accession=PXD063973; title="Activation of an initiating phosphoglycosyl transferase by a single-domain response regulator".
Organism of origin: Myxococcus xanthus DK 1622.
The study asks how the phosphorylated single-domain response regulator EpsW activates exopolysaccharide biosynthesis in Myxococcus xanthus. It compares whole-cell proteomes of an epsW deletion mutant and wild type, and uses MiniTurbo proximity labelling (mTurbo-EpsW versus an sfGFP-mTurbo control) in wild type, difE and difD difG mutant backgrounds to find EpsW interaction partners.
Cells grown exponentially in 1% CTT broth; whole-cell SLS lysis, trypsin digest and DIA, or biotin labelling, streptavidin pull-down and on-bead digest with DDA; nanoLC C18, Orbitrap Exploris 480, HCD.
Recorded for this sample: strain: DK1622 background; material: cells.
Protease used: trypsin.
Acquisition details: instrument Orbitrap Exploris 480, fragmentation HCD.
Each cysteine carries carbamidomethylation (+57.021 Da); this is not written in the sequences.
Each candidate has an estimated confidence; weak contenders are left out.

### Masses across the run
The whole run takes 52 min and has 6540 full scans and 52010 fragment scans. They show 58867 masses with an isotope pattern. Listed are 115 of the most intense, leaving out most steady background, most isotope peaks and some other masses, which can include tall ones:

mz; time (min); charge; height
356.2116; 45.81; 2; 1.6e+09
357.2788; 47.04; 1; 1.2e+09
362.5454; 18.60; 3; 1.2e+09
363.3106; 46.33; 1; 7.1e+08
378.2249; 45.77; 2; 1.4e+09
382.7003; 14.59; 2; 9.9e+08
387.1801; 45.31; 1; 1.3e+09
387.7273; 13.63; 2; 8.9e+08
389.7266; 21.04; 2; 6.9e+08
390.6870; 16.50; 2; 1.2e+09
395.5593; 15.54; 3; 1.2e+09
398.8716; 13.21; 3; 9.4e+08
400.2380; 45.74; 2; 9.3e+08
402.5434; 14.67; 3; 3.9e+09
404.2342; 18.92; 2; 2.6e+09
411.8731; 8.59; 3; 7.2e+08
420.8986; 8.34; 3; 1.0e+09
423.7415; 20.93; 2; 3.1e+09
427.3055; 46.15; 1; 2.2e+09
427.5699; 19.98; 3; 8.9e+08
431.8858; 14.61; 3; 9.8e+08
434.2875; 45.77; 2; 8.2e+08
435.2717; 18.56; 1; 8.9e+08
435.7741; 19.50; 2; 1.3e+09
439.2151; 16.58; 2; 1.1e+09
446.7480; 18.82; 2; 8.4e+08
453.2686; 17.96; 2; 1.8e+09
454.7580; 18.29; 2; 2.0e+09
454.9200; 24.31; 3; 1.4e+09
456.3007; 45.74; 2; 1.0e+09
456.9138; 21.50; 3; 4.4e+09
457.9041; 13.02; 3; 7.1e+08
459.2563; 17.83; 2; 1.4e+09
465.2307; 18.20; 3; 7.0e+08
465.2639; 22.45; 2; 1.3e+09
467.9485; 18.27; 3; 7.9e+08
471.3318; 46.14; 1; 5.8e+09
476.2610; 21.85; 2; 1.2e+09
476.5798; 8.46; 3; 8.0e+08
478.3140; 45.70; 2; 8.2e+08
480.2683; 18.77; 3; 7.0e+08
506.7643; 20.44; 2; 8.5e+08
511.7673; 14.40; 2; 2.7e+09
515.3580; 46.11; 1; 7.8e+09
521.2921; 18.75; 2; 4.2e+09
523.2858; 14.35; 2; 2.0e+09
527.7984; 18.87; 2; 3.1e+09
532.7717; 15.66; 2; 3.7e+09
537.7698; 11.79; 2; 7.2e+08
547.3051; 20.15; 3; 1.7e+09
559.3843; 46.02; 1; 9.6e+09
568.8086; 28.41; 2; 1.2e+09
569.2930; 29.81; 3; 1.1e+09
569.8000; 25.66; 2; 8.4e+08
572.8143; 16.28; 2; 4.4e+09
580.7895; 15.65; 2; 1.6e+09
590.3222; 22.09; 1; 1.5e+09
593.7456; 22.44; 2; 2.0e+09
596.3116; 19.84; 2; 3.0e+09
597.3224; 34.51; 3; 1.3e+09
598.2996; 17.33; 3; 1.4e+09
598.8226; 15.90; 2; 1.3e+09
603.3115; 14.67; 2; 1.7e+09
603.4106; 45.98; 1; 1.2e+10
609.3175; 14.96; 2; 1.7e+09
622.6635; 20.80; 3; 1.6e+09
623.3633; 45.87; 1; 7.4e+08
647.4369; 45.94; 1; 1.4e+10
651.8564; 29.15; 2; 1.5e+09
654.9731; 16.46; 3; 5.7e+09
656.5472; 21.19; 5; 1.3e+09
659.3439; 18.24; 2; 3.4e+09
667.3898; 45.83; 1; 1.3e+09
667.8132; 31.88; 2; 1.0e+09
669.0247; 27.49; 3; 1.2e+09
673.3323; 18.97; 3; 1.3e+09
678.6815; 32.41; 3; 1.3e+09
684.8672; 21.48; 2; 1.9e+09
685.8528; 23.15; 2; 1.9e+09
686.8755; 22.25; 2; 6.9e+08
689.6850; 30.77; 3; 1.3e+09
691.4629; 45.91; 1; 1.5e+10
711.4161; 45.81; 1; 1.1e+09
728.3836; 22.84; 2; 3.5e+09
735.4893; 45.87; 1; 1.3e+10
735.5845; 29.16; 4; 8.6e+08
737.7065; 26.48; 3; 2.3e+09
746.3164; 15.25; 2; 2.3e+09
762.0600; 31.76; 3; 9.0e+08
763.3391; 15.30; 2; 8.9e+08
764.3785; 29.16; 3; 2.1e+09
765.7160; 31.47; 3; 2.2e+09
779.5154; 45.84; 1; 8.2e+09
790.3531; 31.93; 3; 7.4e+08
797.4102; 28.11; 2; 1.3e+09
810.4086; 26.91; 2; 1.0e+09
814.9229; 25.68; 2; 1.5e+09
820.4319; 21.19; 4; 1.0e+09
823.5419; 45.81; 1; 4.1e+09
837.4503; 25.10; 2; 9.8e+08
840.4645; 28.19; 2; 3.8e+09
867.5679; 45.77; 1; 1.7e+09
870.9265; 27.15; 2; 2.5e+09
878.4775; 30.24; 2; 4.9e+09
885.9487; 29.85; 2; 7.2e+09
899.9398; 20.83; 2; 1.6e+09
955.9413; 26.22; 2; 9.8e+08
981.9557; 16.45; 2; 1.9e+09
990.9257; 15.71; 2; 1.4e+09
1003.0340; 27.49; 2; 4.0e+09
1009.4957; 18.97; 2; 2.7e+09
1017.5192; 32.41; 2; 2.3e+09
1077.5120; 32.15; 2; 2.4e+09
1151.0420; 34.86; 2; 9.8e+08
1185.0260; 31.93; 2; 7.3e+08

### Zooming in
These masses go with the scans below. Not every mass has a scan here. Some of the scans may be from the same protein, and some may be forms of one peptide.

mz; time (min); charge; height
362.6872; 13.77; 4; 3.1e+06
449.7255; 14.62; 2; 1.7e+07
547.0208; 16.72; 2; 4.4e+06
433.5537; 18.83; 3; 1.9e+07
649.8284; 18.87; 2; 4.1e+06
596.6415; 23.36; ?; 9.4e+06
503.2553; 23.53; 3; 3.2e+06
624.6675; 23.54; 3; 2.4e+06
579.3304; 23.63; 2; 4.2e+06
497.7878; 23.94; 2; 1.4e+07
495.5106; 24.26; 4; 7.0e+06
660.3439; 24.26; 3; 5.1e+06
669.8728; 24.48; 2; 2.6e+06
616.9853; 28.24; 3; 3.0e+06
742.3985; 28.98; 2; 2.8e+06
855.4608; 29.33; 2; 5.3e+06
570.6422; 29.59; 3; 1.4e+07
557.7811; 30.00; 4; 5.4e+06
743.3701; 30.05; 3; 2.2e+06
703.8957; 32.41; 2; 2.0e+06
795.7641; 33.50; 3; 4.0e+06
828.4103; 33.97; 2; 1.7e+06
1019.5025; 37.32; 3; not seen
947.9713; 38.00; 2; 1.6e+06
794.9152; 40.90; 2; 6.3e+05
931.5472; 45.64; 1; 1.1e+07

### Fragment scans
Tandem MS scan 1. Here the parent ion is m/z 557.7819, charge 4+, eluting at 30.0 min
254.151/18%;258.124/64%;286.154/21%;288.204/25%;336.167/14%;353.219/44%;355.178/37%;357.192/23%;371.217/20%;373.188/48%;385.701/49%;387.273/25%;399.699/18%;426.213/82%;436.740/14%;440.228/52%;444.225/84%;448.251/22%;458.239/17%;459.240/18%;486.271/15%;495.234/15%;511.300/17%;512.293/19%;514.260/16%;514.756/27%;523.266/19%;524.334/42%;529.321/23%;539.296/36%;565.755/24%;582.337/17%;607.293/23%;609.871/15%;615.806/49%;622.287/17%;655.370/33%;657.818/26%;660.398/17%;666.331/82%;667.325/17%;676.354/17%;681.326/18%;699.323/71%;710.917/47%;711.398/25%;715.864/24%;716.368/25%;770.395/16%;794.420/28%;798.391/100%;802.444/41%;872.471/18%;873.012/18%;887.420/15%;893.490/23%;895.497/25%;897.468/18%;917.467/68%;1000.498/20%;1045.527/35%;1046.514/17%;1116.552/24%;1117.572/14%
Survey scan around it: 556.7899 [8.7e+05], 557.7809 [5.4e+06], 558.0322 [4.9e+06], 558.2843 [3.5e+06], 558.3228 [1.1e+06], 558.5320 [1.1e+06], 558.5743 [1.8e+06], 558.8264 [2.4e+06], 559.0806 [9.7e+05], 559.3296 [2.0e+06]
Sequence: GTHQAFGVVTNAQDFMHVLR (99%)
Matched peaks: 288.204 = y2 | 387.273 = y3 | 524.334 = y4 | 655.370 = y5 | 802.444 = y6 | 917.467 = y7 | 459.240 = y7^2+ | 1045.527 = y8 | 523.266 = y8^2+ | 1116.552 = y9 | 615.806 = y10^2+ | 666.331 = y11^2+ | 715.864 = y12^2+ | 495.234 = b5 | 699.323 = b7 | 798.391 = b8 | 399.699 = b8^2+ | 897.468 = b9 | 514.260 = y8-18^2+ | 514.756 = y8-17^2+ | 607.293 = y10-17^2+ | 657.818 = y11-17^2+ | 440.228 = b9-18^2+ | 770.395 = a8 | 716.368 = y12^2+ 13C

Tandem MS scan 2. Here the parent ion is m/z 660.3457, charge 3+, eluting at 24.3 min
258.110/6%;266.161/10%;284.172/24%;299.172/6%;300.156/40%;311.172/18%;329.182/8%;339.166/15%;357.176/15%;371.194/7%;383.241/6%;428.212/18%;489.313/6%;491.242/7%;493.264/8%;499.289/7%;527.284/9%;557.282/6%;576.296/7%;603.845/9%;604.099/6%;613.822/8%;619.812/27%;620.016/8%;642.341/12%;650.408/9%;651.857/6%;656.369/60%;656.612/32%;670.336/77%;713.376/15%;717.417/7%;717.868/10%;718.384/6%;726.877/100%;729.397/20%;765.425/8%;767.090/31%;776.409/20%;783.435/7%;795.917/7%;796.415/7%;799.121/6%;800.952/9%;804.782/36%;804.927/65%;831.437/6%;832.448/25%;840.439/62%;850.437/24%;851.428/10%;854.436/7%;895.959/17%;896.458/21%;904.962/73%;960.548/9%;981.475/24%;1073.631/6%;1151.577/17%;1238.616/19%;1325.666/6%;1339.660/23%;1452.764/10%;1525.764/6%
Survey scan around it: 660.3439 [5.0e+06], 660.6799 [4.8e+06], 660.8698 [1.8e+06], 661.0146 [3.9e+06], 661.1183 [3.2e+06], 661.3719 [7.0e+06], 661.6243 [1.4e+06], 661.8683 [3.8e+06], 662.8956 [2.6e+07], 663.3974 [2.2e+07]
Sequence: AVEAGVITSGIMHACVVHK (99%)
Matched peaks: 284.172 = y2 | 383.241 = y3 | 642.341 = y5 | 713.376 = y6 | 850.437 = y7 | 981.475 = y8 | 491.242 = y8^2+ | 1151.577 = y10 | 576.296 = y10^2+ | 1238.616 = y11 | 619.812 = y11^2+ | 1339.660 = y12 | 670.336 = y12^2+ | 726.877 = y13^2+ | 776.409 = y14^2+ | 804.927 = y15^2+ | 840.439 = y16^2+ | 904.962 = y17^2+ | 300.156 = b3 | 371.194 = b4 | 428.212 = b5 | 527.284 = b6 | 266.161 = y2-18 | 717.868 = y13-18^2+ | 795.917 = y15-18^2+ | 796.415 = y15-17^2+ | 831.437 = y16-18^2+ | 895.959 = y17-18^2+ | 896.458 = y17-17^2+ | 499.289 = a6 | 258.110 = EAG internal | 357.176 = VEAG internal

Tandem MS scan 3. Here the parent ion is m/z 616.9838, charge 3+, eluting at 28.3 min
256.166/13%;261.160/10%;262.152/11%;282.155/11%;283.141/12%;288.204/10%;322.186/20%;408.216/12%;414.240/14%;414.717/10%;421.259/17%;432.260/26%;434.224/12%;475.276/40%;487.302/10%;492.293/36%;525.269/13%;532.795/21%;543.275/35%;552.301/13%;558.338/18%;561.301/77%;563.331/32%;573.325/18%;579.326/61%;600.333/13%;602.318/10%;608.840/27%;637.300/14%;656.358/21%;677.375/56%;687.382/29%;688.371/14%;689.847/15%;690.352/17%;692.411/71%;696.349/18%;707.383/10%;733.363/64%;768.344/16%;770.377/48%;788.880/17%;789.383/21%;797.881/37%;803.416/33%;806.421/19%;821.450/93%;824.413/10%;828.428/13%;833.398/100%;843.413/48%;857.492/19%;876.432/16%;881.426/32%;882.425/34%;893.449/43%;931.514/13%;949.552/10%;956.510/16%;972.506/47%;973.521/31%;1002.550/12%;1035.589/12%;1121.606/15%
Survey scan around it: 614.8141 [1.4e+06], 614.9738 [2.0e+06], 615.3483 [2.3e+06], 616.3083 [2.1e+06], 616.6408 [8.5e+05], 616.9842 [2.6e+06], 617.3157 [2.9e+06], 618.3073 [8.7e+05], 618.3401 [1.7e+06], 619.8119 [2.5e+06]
Sequence: unidentified

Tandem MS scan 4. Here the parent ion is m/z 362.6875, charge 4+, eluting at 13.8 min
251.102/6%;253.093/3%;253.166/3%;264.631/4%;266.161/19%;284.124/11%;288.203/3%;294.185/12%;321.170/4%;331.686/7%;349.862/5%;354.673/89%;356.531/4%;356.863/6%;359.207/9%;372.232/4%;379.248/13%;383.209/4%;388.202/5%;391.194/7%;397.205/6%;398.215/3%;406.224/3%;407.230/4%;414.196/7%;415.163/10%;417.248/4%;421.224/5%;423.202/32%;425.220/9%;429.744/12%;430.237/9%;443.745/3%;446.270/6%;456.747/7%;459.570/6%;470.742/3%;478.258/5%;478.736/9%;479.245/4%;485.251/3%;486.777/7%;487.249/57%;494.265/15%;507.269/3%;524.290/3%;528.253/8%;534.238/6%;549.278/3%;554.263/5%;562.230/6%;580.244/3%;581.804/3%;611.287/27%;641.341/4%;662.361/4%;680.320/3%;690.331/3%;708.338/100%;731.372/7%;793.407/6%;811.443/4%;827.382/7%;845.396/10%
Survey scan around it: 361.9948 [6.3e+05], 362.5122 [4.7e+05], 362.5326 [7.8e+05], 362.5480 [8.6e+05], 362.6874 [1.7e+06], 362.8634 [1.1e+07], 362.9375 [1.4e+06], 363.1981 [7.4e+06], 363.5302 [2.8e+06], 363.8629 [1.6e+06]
Sequence: ADVDHVAVLHSER (99%)
Matched peaks: 391.194 = y3 | 528.253 = y4 | 264.631 = y4^2+ | 641.341 = y5 | 321.170 = y5^2+ | 811.443 = y7 | 406.224 = y7^2+ | 524.290 = y9^2+ | 349.862 = y9^3+ | 581.804 = y10^2+ | 388.202 = y10^3+ | 421.224 = y11^3+ | 459.570 = y12^3+ | 708.338 = b7 | 354.673 = b7^2+ | 423.202 = DHVA internal
Probably mixed in: IKHPGEMFK/3 at m/z 362.86, with 294.185 = y2 | 379.248 = b3 | 425.220 = y3 | 554.263 = y4 | 611.287 = y5 | 662.361 = b6 | 793.407 = b7 | 845.396 = y7

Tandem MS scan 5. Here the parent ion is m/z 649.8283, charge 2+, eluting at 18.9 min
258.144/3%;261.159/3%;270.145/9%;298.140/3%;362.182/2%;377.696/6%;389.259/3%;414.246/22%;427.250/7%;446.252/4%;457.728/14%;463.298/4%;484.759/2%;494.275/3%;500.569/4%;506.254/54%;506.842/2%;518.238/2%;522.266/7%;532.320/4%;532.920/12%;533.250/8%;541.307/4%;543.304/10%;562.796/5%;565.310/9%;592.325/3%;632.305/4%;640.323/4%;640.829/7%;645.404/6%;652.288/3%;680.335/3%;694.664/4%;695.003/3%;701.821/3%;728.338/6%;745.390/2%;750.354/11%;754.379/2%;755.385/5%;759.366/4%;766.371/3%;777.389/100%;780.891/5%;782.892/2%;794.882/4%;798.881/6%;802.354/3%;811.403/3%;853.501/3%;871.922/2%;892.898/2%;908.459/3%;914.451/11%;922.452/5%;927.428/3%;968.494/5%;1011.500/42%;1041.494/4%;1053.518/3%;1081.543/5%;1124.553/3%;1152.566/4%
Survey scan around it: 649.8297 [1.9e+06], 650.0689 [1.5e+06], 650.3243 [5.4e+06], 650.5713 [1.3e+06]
Sequence: SSIPHPDFTAAR (99%)
Matched peaks: 565.310 = y5 | 680.335 = y6 | 777.389 = y7 | 914.451 = y8 | 457.728 = y8^2+ | 1011.500 = y9 | 506.254 = y9^2+ | 562.796 = y10^2+ | 522.266 = b5 | 270.145 = b3-18 | 494.275 = a5 | 640.829 = precursor-18^2+

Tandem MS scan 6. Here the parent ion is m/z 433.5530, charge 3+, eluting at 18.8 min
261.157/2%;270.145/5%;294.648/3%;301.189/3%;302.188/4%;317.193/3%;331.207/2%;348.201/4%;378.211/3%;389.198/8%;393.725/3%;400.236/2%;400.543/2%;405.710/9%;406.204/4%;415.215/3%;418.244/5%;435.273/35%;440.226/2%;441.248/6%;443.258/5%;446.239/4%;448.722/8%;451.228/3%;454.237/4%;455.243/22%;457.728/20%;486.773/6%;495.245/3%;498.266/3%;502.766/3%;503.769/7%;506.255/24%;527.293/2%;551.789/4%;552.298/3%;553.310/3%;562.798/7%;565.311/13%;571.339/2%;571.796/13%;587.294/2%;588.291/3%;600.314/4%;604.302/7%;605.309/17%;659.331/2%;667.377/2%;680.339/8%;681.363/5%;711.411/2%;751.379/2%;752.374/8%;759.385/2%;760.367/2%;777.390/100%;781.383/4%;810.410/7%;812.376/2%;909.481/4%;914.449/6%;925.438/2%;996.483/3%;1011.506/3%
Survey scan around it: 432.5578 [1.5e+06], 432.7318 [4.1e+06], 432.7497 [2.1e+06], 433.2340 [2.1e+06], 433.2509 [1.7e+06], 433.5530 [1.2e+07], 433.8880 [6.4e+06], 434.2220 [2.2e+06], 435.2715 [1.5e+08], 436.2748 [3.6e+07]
The same neutral mass as scan 5, in a different charge state and at about the same time. Shared peaks include that scan's y5, y6, y7, y8, y8^2+, y9, y9^2+ and y10^2+.
Sequence: SSIPHPDFTAAR (99%)
Matched peaks: 317.193 = y3 | 418.244 = y4 | 565.311 = y5 | 680.339 = y6 | 777.390 = y7 | 389.198 = y7^2+ | 914.449 = y8 | 457.728 = y8^2+ | 1011.506 = y9 | 506.255 = y9^2+ | 562.798 = y10^2+ | 759.385 = y7-18 | 760.367 = y7-17 | 448.722 = y8-18^2+ | 270.145 = b3-18 | 348.201 = IPH internal
Probably mixed in: LFGTDGVR/2 at m/z 432.73, with 331.207 = y3 | 446.239 = y4 | 604.302 = y6 | 751.379 = y7

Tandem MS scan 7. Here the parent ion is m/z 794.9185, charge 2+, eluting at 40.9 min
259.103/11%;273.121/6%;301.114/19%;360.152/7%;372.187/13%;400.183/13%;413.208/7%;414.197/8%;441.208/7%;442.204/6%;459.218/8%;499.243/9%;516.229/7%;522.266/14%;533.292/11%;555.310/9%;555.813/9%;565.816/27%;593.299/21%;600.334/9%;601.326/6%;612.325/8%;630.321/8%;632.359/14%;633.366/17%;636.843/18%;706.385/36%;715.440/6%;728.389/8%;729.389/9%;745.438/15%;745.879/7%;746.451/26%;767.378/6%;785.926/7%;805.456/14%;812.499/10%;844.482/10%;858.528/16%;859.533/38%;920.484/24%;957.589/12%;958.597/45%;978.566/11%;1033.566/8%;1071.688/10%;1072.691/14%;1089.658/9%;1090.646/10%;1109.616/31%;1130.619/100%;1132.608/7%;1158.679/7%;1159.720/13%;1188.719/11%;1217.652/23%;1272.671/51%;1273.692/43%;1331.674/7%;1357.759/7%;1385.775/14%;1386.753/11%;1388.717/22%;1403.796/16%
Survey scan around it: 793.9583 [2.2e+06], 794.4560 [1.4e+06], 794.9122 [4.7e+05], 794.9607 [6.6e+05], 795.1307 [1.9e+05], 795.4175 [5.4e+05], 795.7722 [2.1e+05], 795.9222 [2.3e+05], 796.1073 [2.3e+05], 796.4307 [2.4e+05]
Sequence: VTGNSPLDVLAEAFR (99%)
Matched peaks: 522.266 = y4 | 593.299 = y5 | 706.385 = y6 | 805.456 = y7 | 920.484 = y8 | 1033.566 = y9 | 1130.619 = y10 | 565.816 = y10^2+ | 1217.652 = y11 | 1388.717 = y13 | 372.187 = b4 | 459.218 = b5 | 441.208 = b5-18 | 259.103 = GNS internal | 273.121 = TGN internal | 360.152 = TGNS internal
Probably mixed in: LAEDSLVILVSEAVK/2 at m/z 793.46, with 516.229 = b5 | 533.292 = y5 | 632.359 = y6 | 858.528 = y8

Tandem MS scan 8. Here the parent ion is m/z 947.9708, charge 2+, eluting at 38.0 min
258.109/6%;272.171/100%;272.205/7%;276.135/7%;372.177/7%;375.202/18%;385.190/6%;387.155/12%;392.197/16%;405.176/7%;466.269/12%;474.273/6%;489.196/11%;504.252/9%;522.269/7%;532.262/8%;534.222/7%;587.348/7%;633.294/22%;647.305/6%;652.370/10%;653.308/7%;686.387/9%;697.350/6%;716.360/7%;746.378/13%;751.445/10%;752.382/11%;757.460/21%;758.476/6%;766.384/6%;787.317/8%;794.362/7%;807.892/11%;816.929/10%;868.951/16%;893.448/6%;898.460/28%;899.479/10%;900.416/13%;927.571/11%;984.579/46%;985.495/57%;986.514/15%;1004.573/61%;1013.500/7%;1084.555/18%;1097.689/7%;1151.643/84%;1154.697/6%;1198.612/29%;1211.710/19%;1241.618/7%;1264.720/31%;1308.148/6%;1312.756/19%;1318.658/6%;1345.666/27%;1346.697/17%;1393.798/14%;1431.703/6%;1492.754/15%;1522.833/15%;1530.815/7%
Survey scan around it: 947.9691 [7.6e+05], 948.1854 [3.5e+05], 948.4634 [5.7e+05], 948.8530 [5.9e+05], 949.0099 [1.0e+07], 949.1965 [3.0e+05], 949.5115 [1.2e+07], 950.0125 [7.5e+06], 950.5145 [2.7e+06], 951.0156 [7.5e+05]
Sequence: SAPFFFNVSPDVLSDPR (99%)
Matched peaks: 272.171 = y2 | 686.387 = y6 | 898.460 = y8 | 985.495 = y9 | 1084.555 = y10 | 1198.612 = y11 | 1345.666 = y12 | 1492.754 = y13 | 868.951 = y15^2+ | 385.190 = b4-18 | 532.262 = b5-18 | 794.362 = b7-17 | 392.197 = PFF internal | 653.308 = PFFFN internal | 752.382 = PFFFNV internal
Probably mixed in: GASGEAALKPDASYLVTGGLGGLGLIVAER/3 at m/z 948.18, with 375.202 = y3 | 587.348 = y5 | 757.460 = y7 | 984.579 = y10 | 1154.697 = y12 | 1211.710 = y13 | 1312.756 = y14 | 1431.703 = b15

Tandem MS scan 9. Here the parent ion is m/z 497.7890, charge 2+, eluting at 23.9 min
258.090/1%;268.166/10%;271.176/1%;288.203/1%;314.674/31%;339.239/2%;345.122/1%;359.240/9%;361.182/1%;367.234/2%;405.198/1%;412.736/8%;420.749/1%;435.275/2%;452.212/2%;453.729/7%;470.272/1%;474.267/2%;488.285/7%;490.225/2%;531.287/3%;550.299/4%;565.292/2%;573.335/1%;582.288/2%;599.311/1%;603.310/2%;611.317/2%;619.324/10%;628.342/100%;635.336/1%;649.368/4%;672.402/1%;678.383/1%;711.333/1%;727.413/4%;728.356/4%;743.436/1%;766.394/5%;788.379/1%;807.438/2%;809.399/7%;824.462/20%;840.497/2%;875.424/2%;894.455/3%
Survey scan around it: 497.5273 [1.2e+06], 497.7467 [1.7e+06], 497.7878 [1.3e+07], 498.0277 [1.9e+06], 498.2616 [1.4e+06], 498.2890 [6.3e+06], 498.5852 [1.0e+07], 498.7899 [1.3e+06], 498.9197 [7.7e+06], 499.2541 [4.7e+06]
Sequence: GLPVPGDALR (99%)
Matched peaks: 288.203 = y2 | 359.240 = y3 | 474.267 = y4 | 531.287 = y5 | 628.342 = y6 | 314.674 = y6^2+ | 727.413 = y7 | 824.462 = y8 | 412.736 = y8^2+ | 268.166 = b3 | 367.234 = b4 | 271.176 = y2-17 | 611.317 = y6-17 | 807.438 = y8-17 | 339.239 = a4
Probably mixed in: KLENNEFMEALR/3 at m/z 498.59, with 488.285 = y4 | 599.311 = b5 | 619.324 = y5 | 728.356 = b6 | 766.394 = y6 | 875.424 = b7

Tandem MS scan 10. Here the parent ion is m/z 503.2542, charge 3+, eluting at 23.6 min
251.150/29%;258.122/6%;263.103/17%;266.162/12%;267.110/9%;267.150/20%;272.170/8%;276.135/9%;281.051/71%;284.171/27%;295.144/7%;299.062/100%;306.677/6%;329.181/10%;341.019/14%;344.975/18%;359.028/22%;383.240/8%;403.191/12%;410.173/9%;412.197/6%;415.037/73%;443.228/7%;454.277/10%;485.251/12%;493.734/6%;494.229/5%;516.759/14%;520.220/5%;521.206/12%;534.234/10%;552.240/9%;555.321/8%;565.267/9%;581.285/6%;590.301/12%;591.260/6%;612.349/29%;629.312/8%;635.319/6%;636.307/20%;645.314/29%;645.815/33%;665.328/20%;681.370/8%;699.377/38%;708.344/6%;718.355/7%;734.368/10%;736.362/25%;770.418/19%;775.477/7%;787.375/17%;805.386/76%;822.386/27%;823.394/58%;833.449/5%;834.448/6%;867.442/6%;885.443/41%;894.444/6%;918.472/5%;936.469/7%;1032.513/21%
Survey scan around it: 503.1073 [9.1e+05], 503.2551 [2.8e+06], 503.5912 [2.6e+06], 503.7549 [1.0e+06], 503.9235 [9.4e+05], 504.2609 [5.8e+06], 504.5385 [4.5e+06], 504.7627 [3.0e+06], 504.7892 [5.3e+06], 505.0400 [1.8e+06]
Sequence: SLQFFDASGTAVHK (99%)
Matched peaks: 284.171 = y2 | 383.240 = y3 | 454.277 = y4 | 555.321 = y5 | 612.349 = y6 | 306.677 = y6^2+ | 699.377 = y7 | 770.418 = y8 | 885.443 = y9 | 443.228 = y9^2+ | 1032.513 = y10 | 516.759 = y10^2+ | 590.301 = y11^2+ | 329.181 = b3 | 266.162 = y2-18 | 267.150 = y2-17 | 681.370 = y7-18 | 867.442 = y9-18 | 581.285 = y11-18^2+ | 645.314 = y12-18^2+ | 645.815 = y12-17^2+ | 410.173 = FFD internal

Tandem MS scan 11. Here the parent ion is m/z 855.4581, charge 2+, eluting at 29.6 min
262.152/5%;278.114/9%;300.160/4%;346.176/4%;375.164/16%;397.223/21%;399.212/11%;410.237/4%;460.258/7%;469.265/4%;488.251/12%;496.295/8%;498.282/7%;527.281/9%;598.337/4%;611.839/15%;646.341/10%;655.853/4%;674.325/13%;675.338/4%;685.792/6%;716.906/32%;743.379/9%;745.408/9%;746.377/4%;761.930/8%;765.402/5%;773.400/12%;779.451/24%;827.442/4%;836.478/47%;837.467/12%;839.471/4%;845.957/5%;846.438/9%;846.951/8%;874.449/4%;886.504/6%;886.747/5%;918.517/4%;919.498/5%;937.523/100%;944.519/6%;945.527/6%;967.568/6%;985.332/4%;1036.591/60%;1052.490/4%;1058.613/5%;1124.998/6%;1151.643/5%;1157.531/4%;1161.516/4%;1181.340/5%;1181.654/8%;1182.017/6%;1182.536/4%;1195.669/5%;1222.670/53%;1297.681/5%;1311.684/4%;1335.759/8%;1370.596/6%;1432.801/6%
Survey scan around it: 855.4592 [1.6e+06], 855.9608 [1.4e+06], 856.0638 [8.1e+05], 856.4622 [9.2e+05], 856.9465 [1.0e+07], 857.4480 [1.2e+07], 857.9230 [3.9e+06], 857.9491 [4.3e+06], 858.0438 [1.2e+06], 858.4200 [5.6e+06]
Sequence: GGYPIWVTGPALVHSR (99%)
Matched peaks: 262.152 = y2 | 399.212 = y3 | 498.282 = y4 | 779.451 = y7 | 836.478 = y8 | 937.523 = y9 | 469.265 = y9^2+ | 1036.591 = y10 | 1222.670 = y11 | 611.839 = y11^2+ | 1335.759 = y12 | 1432.801 = y13 | 716.906 = y13^2+ | 278.114 = b3 | 375.164 = b4 | 488.251 = b5 | 674.325 = b6 | 773.400 = b7 | 874.449 = b8 | 919.498 = y9-18 | 460.258 = y9-18^2+ | 745.408 = a7 | 846.951 = precursor-17^2+ | 397.223 = PIW internal | 496.295 = PIWV internal

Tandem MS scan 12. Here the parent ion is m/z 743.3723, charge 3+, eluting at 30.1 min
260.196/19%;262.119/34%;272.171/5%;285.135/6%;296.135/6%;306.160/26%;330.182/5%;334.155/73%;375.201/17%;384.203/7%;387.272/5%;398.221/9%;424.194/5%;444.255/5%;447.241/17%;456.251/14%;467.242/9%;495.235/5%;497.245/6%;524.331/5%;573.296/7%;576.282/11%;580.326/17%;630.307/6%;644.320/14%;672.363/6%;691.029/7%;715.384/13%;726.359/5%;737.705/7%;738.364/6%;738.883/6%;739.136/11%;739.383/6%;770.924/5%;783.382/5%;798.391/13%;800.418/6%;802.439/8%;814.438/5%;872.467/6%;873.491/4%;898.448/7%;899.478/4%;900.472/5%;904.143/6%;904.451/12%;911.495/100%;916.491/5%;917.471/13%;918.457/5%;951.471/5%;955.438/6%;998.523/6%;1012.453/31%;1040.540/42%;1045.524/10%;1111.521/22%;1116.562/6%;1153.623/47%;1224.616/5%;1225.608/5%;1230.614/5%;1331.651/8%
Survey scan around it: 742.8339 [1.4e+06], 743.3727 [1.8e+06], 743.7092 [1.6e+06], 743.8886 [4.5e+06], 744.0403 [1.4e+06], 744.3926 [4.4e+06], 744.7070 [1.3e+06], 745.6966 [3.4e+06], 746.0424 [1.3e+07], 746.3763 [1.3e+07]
Same neutral mass as scan 1, in a different charge state and at about the same time. Recurring here: that scan's b5, b8, y3, y4, y6, y7, y8 and y9.
Sequence: GTHQAFGVVTNAQDFMHVLR (90%)
Matched peaks: 387.272 = y3 | 524.331 = y4 | 802.439 = y6 | 917.471 = y7 | 1045.524 = y8 | 1116.562 = y9 | 1230.614 = y10 | 1331.651 = y11 | 296.135 = b3 | 424.194 = b4 | 495.235 = b5 | 798.391 = b8 | 998.523 = b10 | 737.705 = precursor-17^3+
Probably mixed in: FNIVGGDGQFFER/2 at m/z 743.36, with 262.119 = b2 | 375.201 = b3 | 726.359 = y5 | 783.382 = y6 | 1012.453 = y9 | 1111.521 = y10

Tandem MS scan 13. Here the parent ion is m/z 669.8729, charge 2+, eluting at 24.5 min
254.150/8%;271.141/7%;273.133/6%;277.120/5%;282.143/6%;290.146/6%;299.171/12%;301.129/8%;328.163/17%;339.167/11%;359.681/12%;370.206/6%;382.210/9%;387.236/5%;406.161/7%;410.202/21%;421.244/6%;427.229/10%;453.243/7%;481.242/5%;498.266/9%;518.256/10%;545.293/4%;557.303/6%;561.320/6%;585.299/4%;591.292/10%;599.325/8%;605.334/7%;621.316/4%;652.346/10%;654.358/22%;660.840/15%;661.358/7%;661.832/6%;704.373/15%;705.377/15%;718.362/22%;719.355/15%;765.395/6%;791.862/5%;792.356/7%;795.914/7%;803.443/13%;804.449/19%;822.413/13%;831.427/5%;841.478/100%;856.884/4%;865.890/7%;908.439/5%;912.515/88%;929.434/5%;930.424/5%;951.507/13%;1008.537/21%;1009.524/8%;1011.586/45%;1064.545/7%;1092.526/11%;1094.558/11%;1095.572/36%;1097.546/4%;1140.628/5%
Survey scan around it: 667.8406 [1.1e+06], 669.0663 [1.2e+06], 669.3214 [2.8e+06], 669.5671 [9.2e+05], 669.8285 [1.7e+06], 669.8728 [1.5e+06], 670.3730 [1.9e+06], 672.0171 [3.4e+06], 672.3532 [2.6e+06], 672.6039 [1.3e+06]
Sequence: GAAQVAPLIVEDR (90%)
Matched peaks: 290.146 = y2 | 518.256 = y4 | 841.478 = y7 | 421.244 = y7^2+ | 912.515 = y8 | 1011.586 = y9 | 328.163 = b4 | 427.229 = b5 | 498.266 = b6 | 561.320 = y10-18^2+ | 410.202 = b5-17 | 481.242 = b6-17 | 661.358 = precursor-17^2+ | 271.141 = AAQ internal | 299.171 = AQV internal | 370.206 = AAQV internal

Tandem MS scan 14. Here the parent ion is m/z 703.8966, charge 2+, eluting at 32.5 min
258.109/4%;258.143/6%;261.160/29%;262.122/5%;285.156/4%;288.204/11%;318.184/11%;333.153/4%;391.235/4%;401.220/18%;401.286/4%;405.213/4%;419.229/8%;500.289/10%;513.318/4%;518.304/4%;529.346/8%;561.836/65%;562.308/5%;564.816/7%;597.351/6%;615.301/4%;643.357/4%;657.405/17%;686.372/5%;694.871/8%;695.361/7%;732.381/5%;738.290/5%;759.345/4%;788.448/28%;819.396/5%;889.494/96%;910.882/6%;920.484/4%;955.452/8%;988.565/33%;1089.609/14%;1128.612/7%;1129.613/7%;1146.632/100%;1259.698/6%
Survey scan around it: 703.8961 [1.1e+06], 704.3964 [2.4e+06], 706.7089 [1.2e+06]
Sequence: FLGTVTMQQLIR (99%)
Matched peaks: 288.204 = y2 | 401.286 = y3 | 529.346 = y4 | 657.405 = y5 | 788.448 = y6 | 889.494 = y7 | 988.565 = y8 | 1089.609 = y9 | 1146.632 = y10 | 261.160 = b2 | 318.184 = b3 | 419.229 = b4 | 518.304 = b5 | 1128.612 = y10-18 | 1129.613 = y10-17 | 564.816 = y10-18^2+ | 401.220 = b4-18 | 500.289 = b5-18 | 732.381 = b7-18 | 391.235 = a4

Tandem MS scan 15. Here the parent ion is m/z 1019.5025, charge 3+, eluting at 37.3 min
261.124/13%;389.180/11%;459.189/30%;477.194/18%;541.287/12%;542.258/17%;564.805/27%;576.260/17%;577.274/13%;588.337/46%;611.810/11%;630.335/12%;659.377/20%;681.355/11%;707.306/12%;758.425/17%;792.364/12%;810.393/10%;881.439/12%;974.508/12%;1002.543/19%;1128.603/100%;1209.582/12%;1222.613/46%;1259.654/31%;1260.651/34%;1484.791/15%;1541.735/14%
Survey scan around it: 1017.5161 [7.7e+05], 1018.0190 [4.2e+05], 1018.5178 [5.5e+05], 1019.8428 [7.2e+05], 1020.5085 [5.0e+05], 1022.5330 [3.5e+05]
Sequence: unidentified

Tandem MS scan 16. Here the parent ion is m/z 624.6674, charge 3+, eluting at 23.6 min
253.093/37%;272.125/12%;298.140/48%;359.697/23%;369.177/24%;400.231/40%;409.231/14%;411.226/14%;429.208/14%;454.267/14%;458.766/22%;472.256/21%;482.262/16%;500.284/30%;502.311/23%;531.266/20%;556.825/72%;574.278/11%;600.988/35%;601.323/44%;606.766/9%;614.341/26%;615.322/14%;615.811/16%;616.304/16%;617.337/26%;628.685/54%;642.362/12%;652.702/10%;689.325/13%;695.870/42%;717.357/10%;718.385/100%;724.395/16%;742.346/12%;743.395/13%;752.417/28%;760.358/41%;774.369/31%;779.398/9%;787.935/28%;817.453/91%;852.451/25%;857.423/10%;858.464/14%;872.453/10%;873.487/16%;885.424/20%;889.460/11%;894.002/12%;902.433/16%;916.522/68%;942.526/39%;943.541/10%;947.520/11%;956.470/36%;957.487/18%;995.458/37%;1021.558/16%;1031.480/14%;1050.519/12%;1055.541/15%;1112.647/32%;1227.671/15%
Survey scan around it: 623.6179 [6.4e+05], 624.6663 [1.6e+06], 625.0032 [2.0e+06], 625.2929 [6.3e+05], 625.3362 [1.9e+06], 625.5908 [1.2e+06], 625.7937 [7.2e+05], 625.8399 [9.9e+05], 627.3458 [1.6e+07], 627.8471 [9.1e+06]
Sequence: APEALYDPVVVTDAQKR (98%)
Matched peaks: 502.311 = y4 | 617.337 = y5 | 718.385 = y6 | 359.697 = y6^2+ | 817.453 = y7 | 409.231 = y7^2+ | 916.522 = y8 | 458.766 = y8^2+ | 1112.647 = y10 | 556.825 = y10^2+ | 1227.671 = y11 | 614.341 = y11^2+ | 695.870 = y12^2+ | 752.417 = y13^2+ | 787.935 = y14^2+ | 852.451 = y15^2+ | 600.988 = y16^3+ | 298.140 = b3 | 369.177 = b4 | 482.262 = b5 | 760.358 = b7 | 956.470 = b9 | 1055.541 = b10 | 742.346 = b7-18 | 454.267 = a5 | 411.226 = PEAL internal | 601.323 = y16^3+ 13C

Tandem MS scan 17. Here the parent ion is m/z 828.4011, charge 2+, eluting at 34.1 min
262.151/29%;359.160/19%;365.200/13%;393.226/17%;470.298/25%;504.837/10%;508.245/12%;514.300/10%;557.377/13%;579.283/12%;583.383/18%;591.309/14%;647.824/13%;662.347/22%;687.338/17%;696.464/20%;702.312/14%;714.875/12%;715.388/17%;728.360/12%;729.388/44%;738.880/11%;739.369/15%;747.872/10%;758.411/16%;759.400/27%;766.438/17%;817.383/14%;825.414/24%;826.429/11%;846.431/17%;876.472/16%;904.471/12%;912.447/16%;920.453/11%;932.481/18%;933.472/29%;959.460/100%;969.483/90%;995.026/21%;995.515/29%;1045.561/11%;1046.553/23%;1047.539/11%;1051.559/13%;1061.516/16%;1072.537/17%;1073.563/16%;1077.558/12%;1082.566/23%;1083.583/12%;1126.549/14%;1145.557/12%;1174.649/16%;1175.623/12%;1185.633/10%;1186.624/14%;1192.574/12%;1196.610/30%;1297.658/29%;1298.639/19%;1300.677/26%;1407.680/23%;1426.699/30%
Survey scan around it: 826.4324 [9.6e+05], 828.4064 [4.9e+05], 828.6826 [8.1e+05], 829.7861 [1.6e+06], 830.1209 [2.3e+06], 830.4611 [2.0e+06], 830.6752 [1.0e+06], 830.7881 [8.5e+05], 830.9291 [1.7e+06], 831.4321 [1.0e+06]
Sequence: TQETNLGSFVADAFR (99%)
Matched peaks: 393.226 = y3 | 508.245 = y4 | 579.283 = y5 | 825.414 = y7 | 912.447 = y8 | 969.483 = y9 | 1082.566 = y10 | 1196.610 = y11 | 1297.658 = y12 | 1426.699 = y13 | 359.160 = b3 | 687.338 = b6
Probably mixed in: LLKDLLPVMDNLDR/2 at m/z 827.96, with 470.298 = b4 | 583.383 = b5 | 696.464 = b6 | 959.460 = y8 | 1185.633 = y10

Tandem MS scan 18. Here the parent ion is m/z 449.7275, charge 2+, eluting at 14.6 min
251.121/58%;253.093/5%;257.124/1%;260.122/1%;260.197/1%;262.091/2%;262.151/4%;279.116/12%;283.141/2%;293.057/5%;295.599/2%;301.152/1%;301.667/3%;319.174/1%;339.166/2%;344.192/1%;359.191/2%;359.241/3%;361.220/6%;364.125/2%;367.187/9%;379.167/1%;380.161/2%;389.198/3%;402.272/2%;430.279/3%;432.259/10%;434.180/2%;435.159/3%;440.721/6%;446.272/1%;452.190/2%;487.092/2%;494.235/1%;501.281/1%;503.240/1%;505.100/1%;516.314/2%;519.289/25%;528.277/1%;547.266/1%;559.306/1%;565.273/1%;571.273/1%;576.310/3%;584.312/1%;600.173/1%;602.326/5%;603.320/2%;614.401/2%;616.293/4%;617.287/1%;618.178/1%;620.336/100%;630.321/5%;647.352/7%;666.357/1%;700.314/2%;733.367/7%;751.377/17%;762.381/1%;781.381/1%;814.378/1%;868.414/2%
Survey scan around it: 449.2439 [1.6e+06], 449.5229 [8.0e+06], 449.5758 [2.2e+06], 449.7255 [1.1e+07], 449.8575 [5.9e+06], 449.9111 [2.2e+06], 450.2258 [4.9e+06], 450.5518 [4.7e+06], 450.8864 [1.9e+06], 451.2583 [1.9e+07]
Sequence: FMTSAVSR (99%)
Matched peaks: 262.151 = y2 | 361.220 = y3 | 432.259 = y4 | 519.289 = y5 | 620.336 = y6 | 751.377 = y7 | 279.116 = b2 | 380.161 = b3 | 344.192 = y3-17 | 501.281 = y5-18 | 602.326 = y6-18 | 301.667 = y6-18^2+ | 733.367 = y7-18 | 367.187 = y7-18^2+ | 251.121 = a2 | 440.721 = precursor-18^2+ | 260.122 = TSA internal | 359.191 = TSAV internal

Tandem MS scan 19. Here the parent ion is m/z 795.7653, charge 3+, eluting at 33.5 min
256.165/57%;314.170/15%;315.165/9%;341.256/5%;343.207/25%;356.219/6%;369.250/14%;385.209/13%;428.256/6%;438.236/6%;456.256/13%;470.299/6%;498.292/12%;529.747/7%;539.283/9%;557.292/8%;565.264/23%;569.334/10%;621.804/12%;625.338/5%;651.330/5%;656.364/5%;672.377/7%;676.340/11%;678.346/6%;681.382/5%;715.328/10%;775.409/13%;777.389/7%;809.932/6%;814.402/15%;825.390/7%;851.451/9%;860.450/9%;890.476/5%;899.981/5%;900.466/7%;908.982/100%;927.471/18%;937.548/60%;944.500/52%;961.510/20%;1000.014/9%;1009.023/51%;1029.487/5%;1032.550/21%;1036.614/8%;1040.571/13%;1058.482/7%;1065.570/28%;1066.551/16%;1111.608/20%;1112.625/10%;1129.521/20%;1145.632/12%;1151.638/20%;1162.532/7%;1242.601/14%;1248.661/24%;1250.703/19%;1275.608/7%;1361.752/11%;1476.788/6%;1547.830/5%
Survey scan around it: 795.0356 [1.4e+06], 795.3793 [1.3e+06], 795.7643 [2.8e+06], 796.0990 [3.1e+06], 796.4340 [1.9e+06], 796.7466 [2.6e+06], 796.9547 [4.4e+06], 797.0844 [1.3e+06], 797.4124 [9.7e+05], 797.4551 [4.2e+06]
Sequence: AAILEAPTAADIHALIVQEDARP (99%)
Matched peaks: 343.207 = y3 | 715.328 = y6 | 814.402 = y7 | 1040.571 = y9 | 1111.608 = y10 | 1248.661 = y11 | 1361.752 = y12 | 681.382 = y12^2+ | 1476.788 = y13 | 1547.830 = y14 | 809.932 = y15^2+ | 860.450 = y16^2+ | 908.982 = y17^2+ | 944.500 = y18^2+ | 1009.023 = y19^2+ | 1065.570 = y20^2+ | 256.165 = b3 | 369.250 = b4 | 498.292 = b5 | 569.334 = b6 | 672.377 = y12-18^2+ | 851.451 = y16-18^2+ | 899.981 = y17-18^2+ | 900.466 = y17-17^2+ | 1000.014 = y19-18^2+ | 341.256 = a4 | 470.299 = a5 | 314.170 = LEA internal | 356.219 = ILE internal

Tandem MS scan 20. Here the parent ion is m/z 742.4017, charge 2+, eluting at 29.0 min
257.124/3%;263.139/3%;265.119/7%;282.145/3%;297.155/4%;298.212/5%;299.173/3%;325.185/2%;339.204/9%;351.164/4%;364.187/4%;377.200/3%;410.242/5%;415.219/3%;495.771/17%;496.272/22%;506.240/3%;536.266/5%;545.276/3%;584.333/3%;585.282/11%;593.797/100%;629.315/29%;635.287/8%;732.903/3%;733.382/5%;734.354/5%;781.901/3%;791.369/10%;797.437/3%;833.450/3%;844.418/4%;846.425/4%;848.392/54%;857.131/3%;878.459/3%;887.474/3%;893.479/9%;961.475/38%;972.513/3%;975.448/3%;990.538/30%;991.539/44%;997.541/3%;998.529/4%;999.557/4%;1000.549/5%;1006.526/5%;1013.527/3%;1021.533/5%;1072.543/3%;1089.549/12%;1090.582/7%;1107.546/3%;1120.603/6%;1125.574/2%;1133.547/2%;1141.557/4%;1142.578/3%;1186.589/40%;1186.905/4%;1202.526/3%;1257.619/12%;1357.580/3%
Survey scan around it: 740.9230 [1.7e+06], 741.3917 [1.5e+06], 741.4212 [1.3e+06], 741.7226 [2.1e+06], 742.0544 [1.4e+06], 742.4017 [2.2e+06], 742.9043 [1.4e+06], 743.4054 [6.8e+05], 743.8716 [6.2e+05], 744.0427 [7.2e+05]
Sequence: LLAPQLGGVEEAMR (99%)
Matched peaks: 377.200 = y3 | 506.240 = y4 | 635.287 = y5 | 734.354 = y6 | 791.369 = y7 | 848.392 = y8 | 961.475 = y9 | 1089.549 = y10 | 545.276 = y10^2+ | 1186.589 = y11 | 593.797 = y11^2+ | 1257.619 = y12 | 629.315 = y12^2+ | 298.212 = b3 | 536.266 = y10-18^2+ | 585.282 = y11-17^2+ | 1090.582 = b11-17 | 733.382 = precursor-18^2+ | 297.155 = APQ internal | 299.173 = QLG internal | 339.204 = PQL internal | 410.242 = LAPQ internal

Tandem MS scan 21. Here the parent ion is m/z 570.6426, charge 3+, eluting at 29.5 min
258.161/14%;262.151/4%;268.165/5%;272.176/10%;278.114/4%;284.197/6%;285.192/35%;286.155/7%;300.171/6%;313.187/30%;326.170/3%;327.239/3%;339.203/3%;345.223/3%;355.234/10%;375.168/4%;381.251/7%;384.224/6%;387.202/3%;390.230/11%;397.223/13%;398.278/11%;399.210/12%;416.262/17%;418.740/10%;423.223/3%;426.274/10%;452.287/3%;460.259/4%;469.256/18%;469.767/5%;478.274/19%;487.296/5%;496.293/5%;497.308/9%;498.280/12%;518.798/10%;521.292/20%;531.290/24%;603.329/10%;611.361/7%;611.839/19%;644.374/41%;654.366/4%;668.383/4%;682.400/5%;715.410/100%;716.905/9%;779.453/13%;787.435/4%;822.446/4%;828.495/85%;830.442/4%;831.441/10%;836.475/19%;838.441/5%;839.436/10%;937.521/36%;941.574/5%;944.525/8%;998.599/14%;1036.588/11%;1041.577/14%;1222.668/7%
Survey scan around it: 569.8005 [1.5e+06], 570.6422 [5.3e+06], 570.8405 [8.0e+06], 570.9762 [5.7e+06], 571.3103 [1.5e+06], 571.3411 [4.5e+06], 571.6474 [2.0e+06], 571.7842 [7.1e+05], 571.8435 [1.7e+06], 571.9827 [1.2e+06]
Same neutral mass as scan 11, at another charge and at about the same time. Shared peaks include scan 11's y4, y7, y8, y9, y10, y11, y11^2+ and y13^2+.
Sequence: GGYPIWVTGPALVHSR (99%)
Matched peaks: 262.151 = y2 | 399.210 = y3 | 498.280 = y4 | 611.361 = y5 | 682.400 = y6 | 779.453 = y7 | 390.230 = y7^2+ | 836.475 = y8 | 418.740 = y8^2+ | 937.521 = y9 | 1036.588 = y10 | 518.798 = y10^2+ | 1222.668 = y11 | 611.839 = y11^2+ | 668.383 = y12^2+ | 716.905 = y13^2+ | 478.274 = y13^3+ | 278.114 = b3 | 375.168 = b4 | 460.259 = y9-18^2+ | 603.329 = y11-17^2+ | 284.197 = ALV internal | 339.203 = GPAL internal | 381.251 = PALV internal | 387.202 = WVT internal | 397.223 = PIW internal | 496.293 = PIWV internal
Probably mixed in: AAGLLALDAAVR/2 at m/z 570.84, with 313.187 = b4 | 345.223 = y3 | 416.262 = y4 | 426.274 = b5 | 497.308 = b6 | 531.290 = y5 | 644.374 = y6 | 715.410 = y7 | 828.495 = y8 | 941.574 = y9 | 998.599 = y10

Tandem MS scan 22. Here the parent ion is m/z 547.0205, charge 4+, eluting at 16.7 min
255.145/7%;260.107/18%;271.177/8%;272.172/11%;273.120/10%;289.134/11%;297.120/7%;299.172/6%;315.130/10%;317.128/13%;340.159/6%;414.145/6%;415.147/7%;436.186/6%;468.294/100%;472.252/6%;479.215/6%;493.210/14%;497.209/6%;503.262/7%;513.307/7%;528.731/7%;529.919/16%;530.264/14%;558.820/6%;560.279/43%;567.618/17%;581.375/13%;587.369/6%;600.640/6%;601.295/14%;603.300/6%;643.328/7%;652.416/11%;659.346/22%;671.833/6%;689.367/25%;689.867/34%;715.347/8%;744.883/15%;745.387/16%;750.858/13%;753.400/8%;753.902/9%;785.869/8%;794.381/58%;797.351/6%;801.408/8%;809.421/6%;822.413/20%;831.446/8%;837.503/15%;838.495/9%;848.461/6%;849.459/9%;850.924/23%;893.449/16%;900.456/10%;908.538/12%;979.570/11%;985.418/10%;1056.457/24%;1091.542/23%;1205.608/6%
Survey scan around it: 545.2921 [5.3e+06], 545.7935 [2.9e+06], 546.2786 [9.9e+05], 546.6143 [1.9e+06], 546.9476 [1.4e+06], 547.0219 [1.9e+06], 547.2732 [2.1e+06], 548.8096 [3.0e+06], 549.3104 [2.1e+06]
Sequence: unassigned
Several fragments fit a peptide of similar m/z: MQSSSHAAGGAALPVPR/3 at m/z 546.28, with 260.107 = b2 | 272.172 = y2 | 468.294 = y4 | 581.375 = y5 | 652.416 = y6 | 979.570 = y11 | 985.418 = b11 | 1056.457 = b12

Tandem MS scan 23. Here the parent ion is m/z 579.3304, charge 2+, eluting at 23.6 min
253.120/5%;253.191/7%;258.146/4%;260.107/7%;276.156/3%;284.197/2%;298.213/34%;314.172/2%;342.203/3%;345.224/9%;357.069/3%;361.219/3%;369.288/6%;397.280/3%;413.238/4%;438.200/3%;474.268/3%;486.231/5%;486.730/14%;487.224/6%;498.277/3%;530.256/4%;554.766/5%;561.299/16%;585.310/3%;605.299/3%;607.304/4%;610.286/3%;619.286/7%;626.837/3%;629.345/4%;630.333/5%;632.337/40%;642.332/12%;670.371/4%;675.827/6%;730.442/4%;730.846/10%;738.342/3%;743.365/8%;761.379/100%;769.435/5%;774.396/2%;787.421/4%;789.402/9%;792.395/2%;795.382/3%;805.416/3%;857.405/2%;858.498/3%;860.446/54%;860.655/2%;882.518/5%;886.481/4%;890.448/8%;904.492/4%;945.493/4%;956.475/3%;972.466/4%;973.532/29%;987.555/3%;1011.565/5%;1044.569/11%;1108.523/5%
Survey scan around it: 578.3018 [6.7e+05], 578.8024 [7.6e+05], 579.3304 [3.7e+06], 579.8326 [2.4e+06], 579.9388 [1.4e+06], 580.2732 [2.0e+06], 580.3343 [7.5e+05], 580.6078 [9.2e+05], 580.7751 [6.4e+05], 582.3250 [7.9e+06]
Sequence: LALVEASEGIR (99%)
Matched peaks: 345.224 = y3 | 474.268 = y4 | 561.299 = y5 | 632.337 = y6 | 761.379 = y7 | 860.446 = y8 | 973.532 = y9 | 1044.569 = y10 | 298.213 = b3 | 397.280 = b4 | 743.365 = y7-18 | 369.288 = a4 | 284.197 = ALV internal | 342.203 = LVE internal | 413.238 = ALVE internal

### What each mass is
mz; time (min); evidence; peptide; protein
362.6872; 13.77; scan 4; ADVDHVAVLHSER; EAL domain protein (Q1D9C4)
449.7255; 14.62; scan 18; FMTSAVSR; LOR/SDH bifunctional enzyme conserved domain-containing protein (Q1DF81)
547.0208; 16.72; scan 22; not assigned; -
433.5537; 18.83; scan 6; SSIPHPDFTAAR; LOR/SDH bifunctional enzyme conserved domain-containing protein (Q1DF81)
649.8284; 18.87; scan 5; SSIPHPDFTAAR; LOR/SDH bifunctional enzyme conserved domain-containing protein (Q1DF81)
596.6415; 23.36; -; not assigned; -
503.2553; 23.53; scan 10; SLQFFDASGTAVHK; hemS
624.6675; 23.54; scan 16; APEALYDPVVVTDAQKR; EAL domain protein (Q1D9C4)
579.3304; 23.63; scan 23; LALVEASEGIR; TIGR02265 family protein (Q1CVQ9)
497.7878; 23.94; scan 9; GLPVPGDALR; LOR/SDH bifunctional enzyme conserved domain-containing protein (Q1DF81)
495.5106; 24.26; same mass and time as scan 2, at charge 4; AVEAGVITSGIMHACVVHK; LOR/SDH bifunctional enzyme conserved domain-containing protein (Q1DF81)
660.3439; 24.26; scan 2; AVEAGVITSGIMHACVVHK; LOR/SDH bifunctional enzyme conserved domain-containing protein (Q1DF81)
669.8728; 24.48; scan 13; GAAQVAPLIVEDR; EAL domain protein (Q1D9C4)
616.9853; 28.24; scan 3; not assigned; -
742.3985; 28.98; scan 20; LLAPQLGGVEEAMR; TIGR02265 family protein (Q1CVQ9)
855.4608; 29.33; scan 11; GGYPIWVTGPALVHSR; LOR/SDH bifunctional enzyme conserved domain-containing protein (Q1DF81)
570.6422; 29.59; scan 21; GGYPIWVTGPALVHSR; LOR/SDH bifunctional enzyme conserved domain-containing protein (Q1DF81)
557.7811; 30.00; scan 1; GTHQAFGVVTNAQDFMHVLR; LOR/SDH bifunctional enzyme conserved domain-containing protein (Q1DF81)
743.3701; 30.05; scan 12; GTHQAFGVVTNAQDFMHVLR; LOR/SDH bifunctional enzyme conserved domain-containing protein (Q1DF81)
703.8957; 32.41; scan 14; FLGTVTMQQLIR; EAL domain protein (Q1D9C4)
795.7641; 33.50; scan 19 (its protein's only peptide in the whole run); AAILEAPTAADIHALIVQEDARP; PTS system, IIA component (Q1DDE7) (rests on one peptide)
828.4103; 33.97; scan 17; TQETNLGSFVADAFR; 5`-nucleotidase (Q1D1G2)
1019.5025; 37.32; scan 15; not assigned; -
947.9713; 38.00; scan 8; SAPFFFNVSPDVLSDPR; EAL domain protein (Q1D9C4)
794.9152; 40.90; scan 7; VTGNSPLDVLAEAFR; 5`-nucleotidase (Q1D1G2)
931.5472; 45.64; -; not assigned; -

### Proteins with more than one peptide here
- Scans 1, 2, 5, 6, 9, 11, 12, 18 and 21: 6 peptides of LOR/SDH bifunctional enzyme conserved domain-containing protein (MXAN_0421, Q1DF81). These scans cover residues 2-13, 114-121, 141-156, 225-243, 331-350 and 361-370 of its 371 residues.
- Scans 4, 8, 13, 14 and 16: 5 peptides of EAL domain protein (MXAN_2530, Q1D9C4). These scans cover residues 110-126, 323-335, 349-361 and 375-403 of its 415 residues.
- Scans 7 and 17: 2 peptides of 5`-nucleotidase (MXAN_5361, Q1D1G2). These scans cover residues 339-353 and 488-502 of its 536 residues.
- Scans 20 and 23: 2 peptides of TIGR02265 family protein (MXAN_7408, Q1CVQ9). These scans cover residues 52-62 and 116-129 of its 236 residues.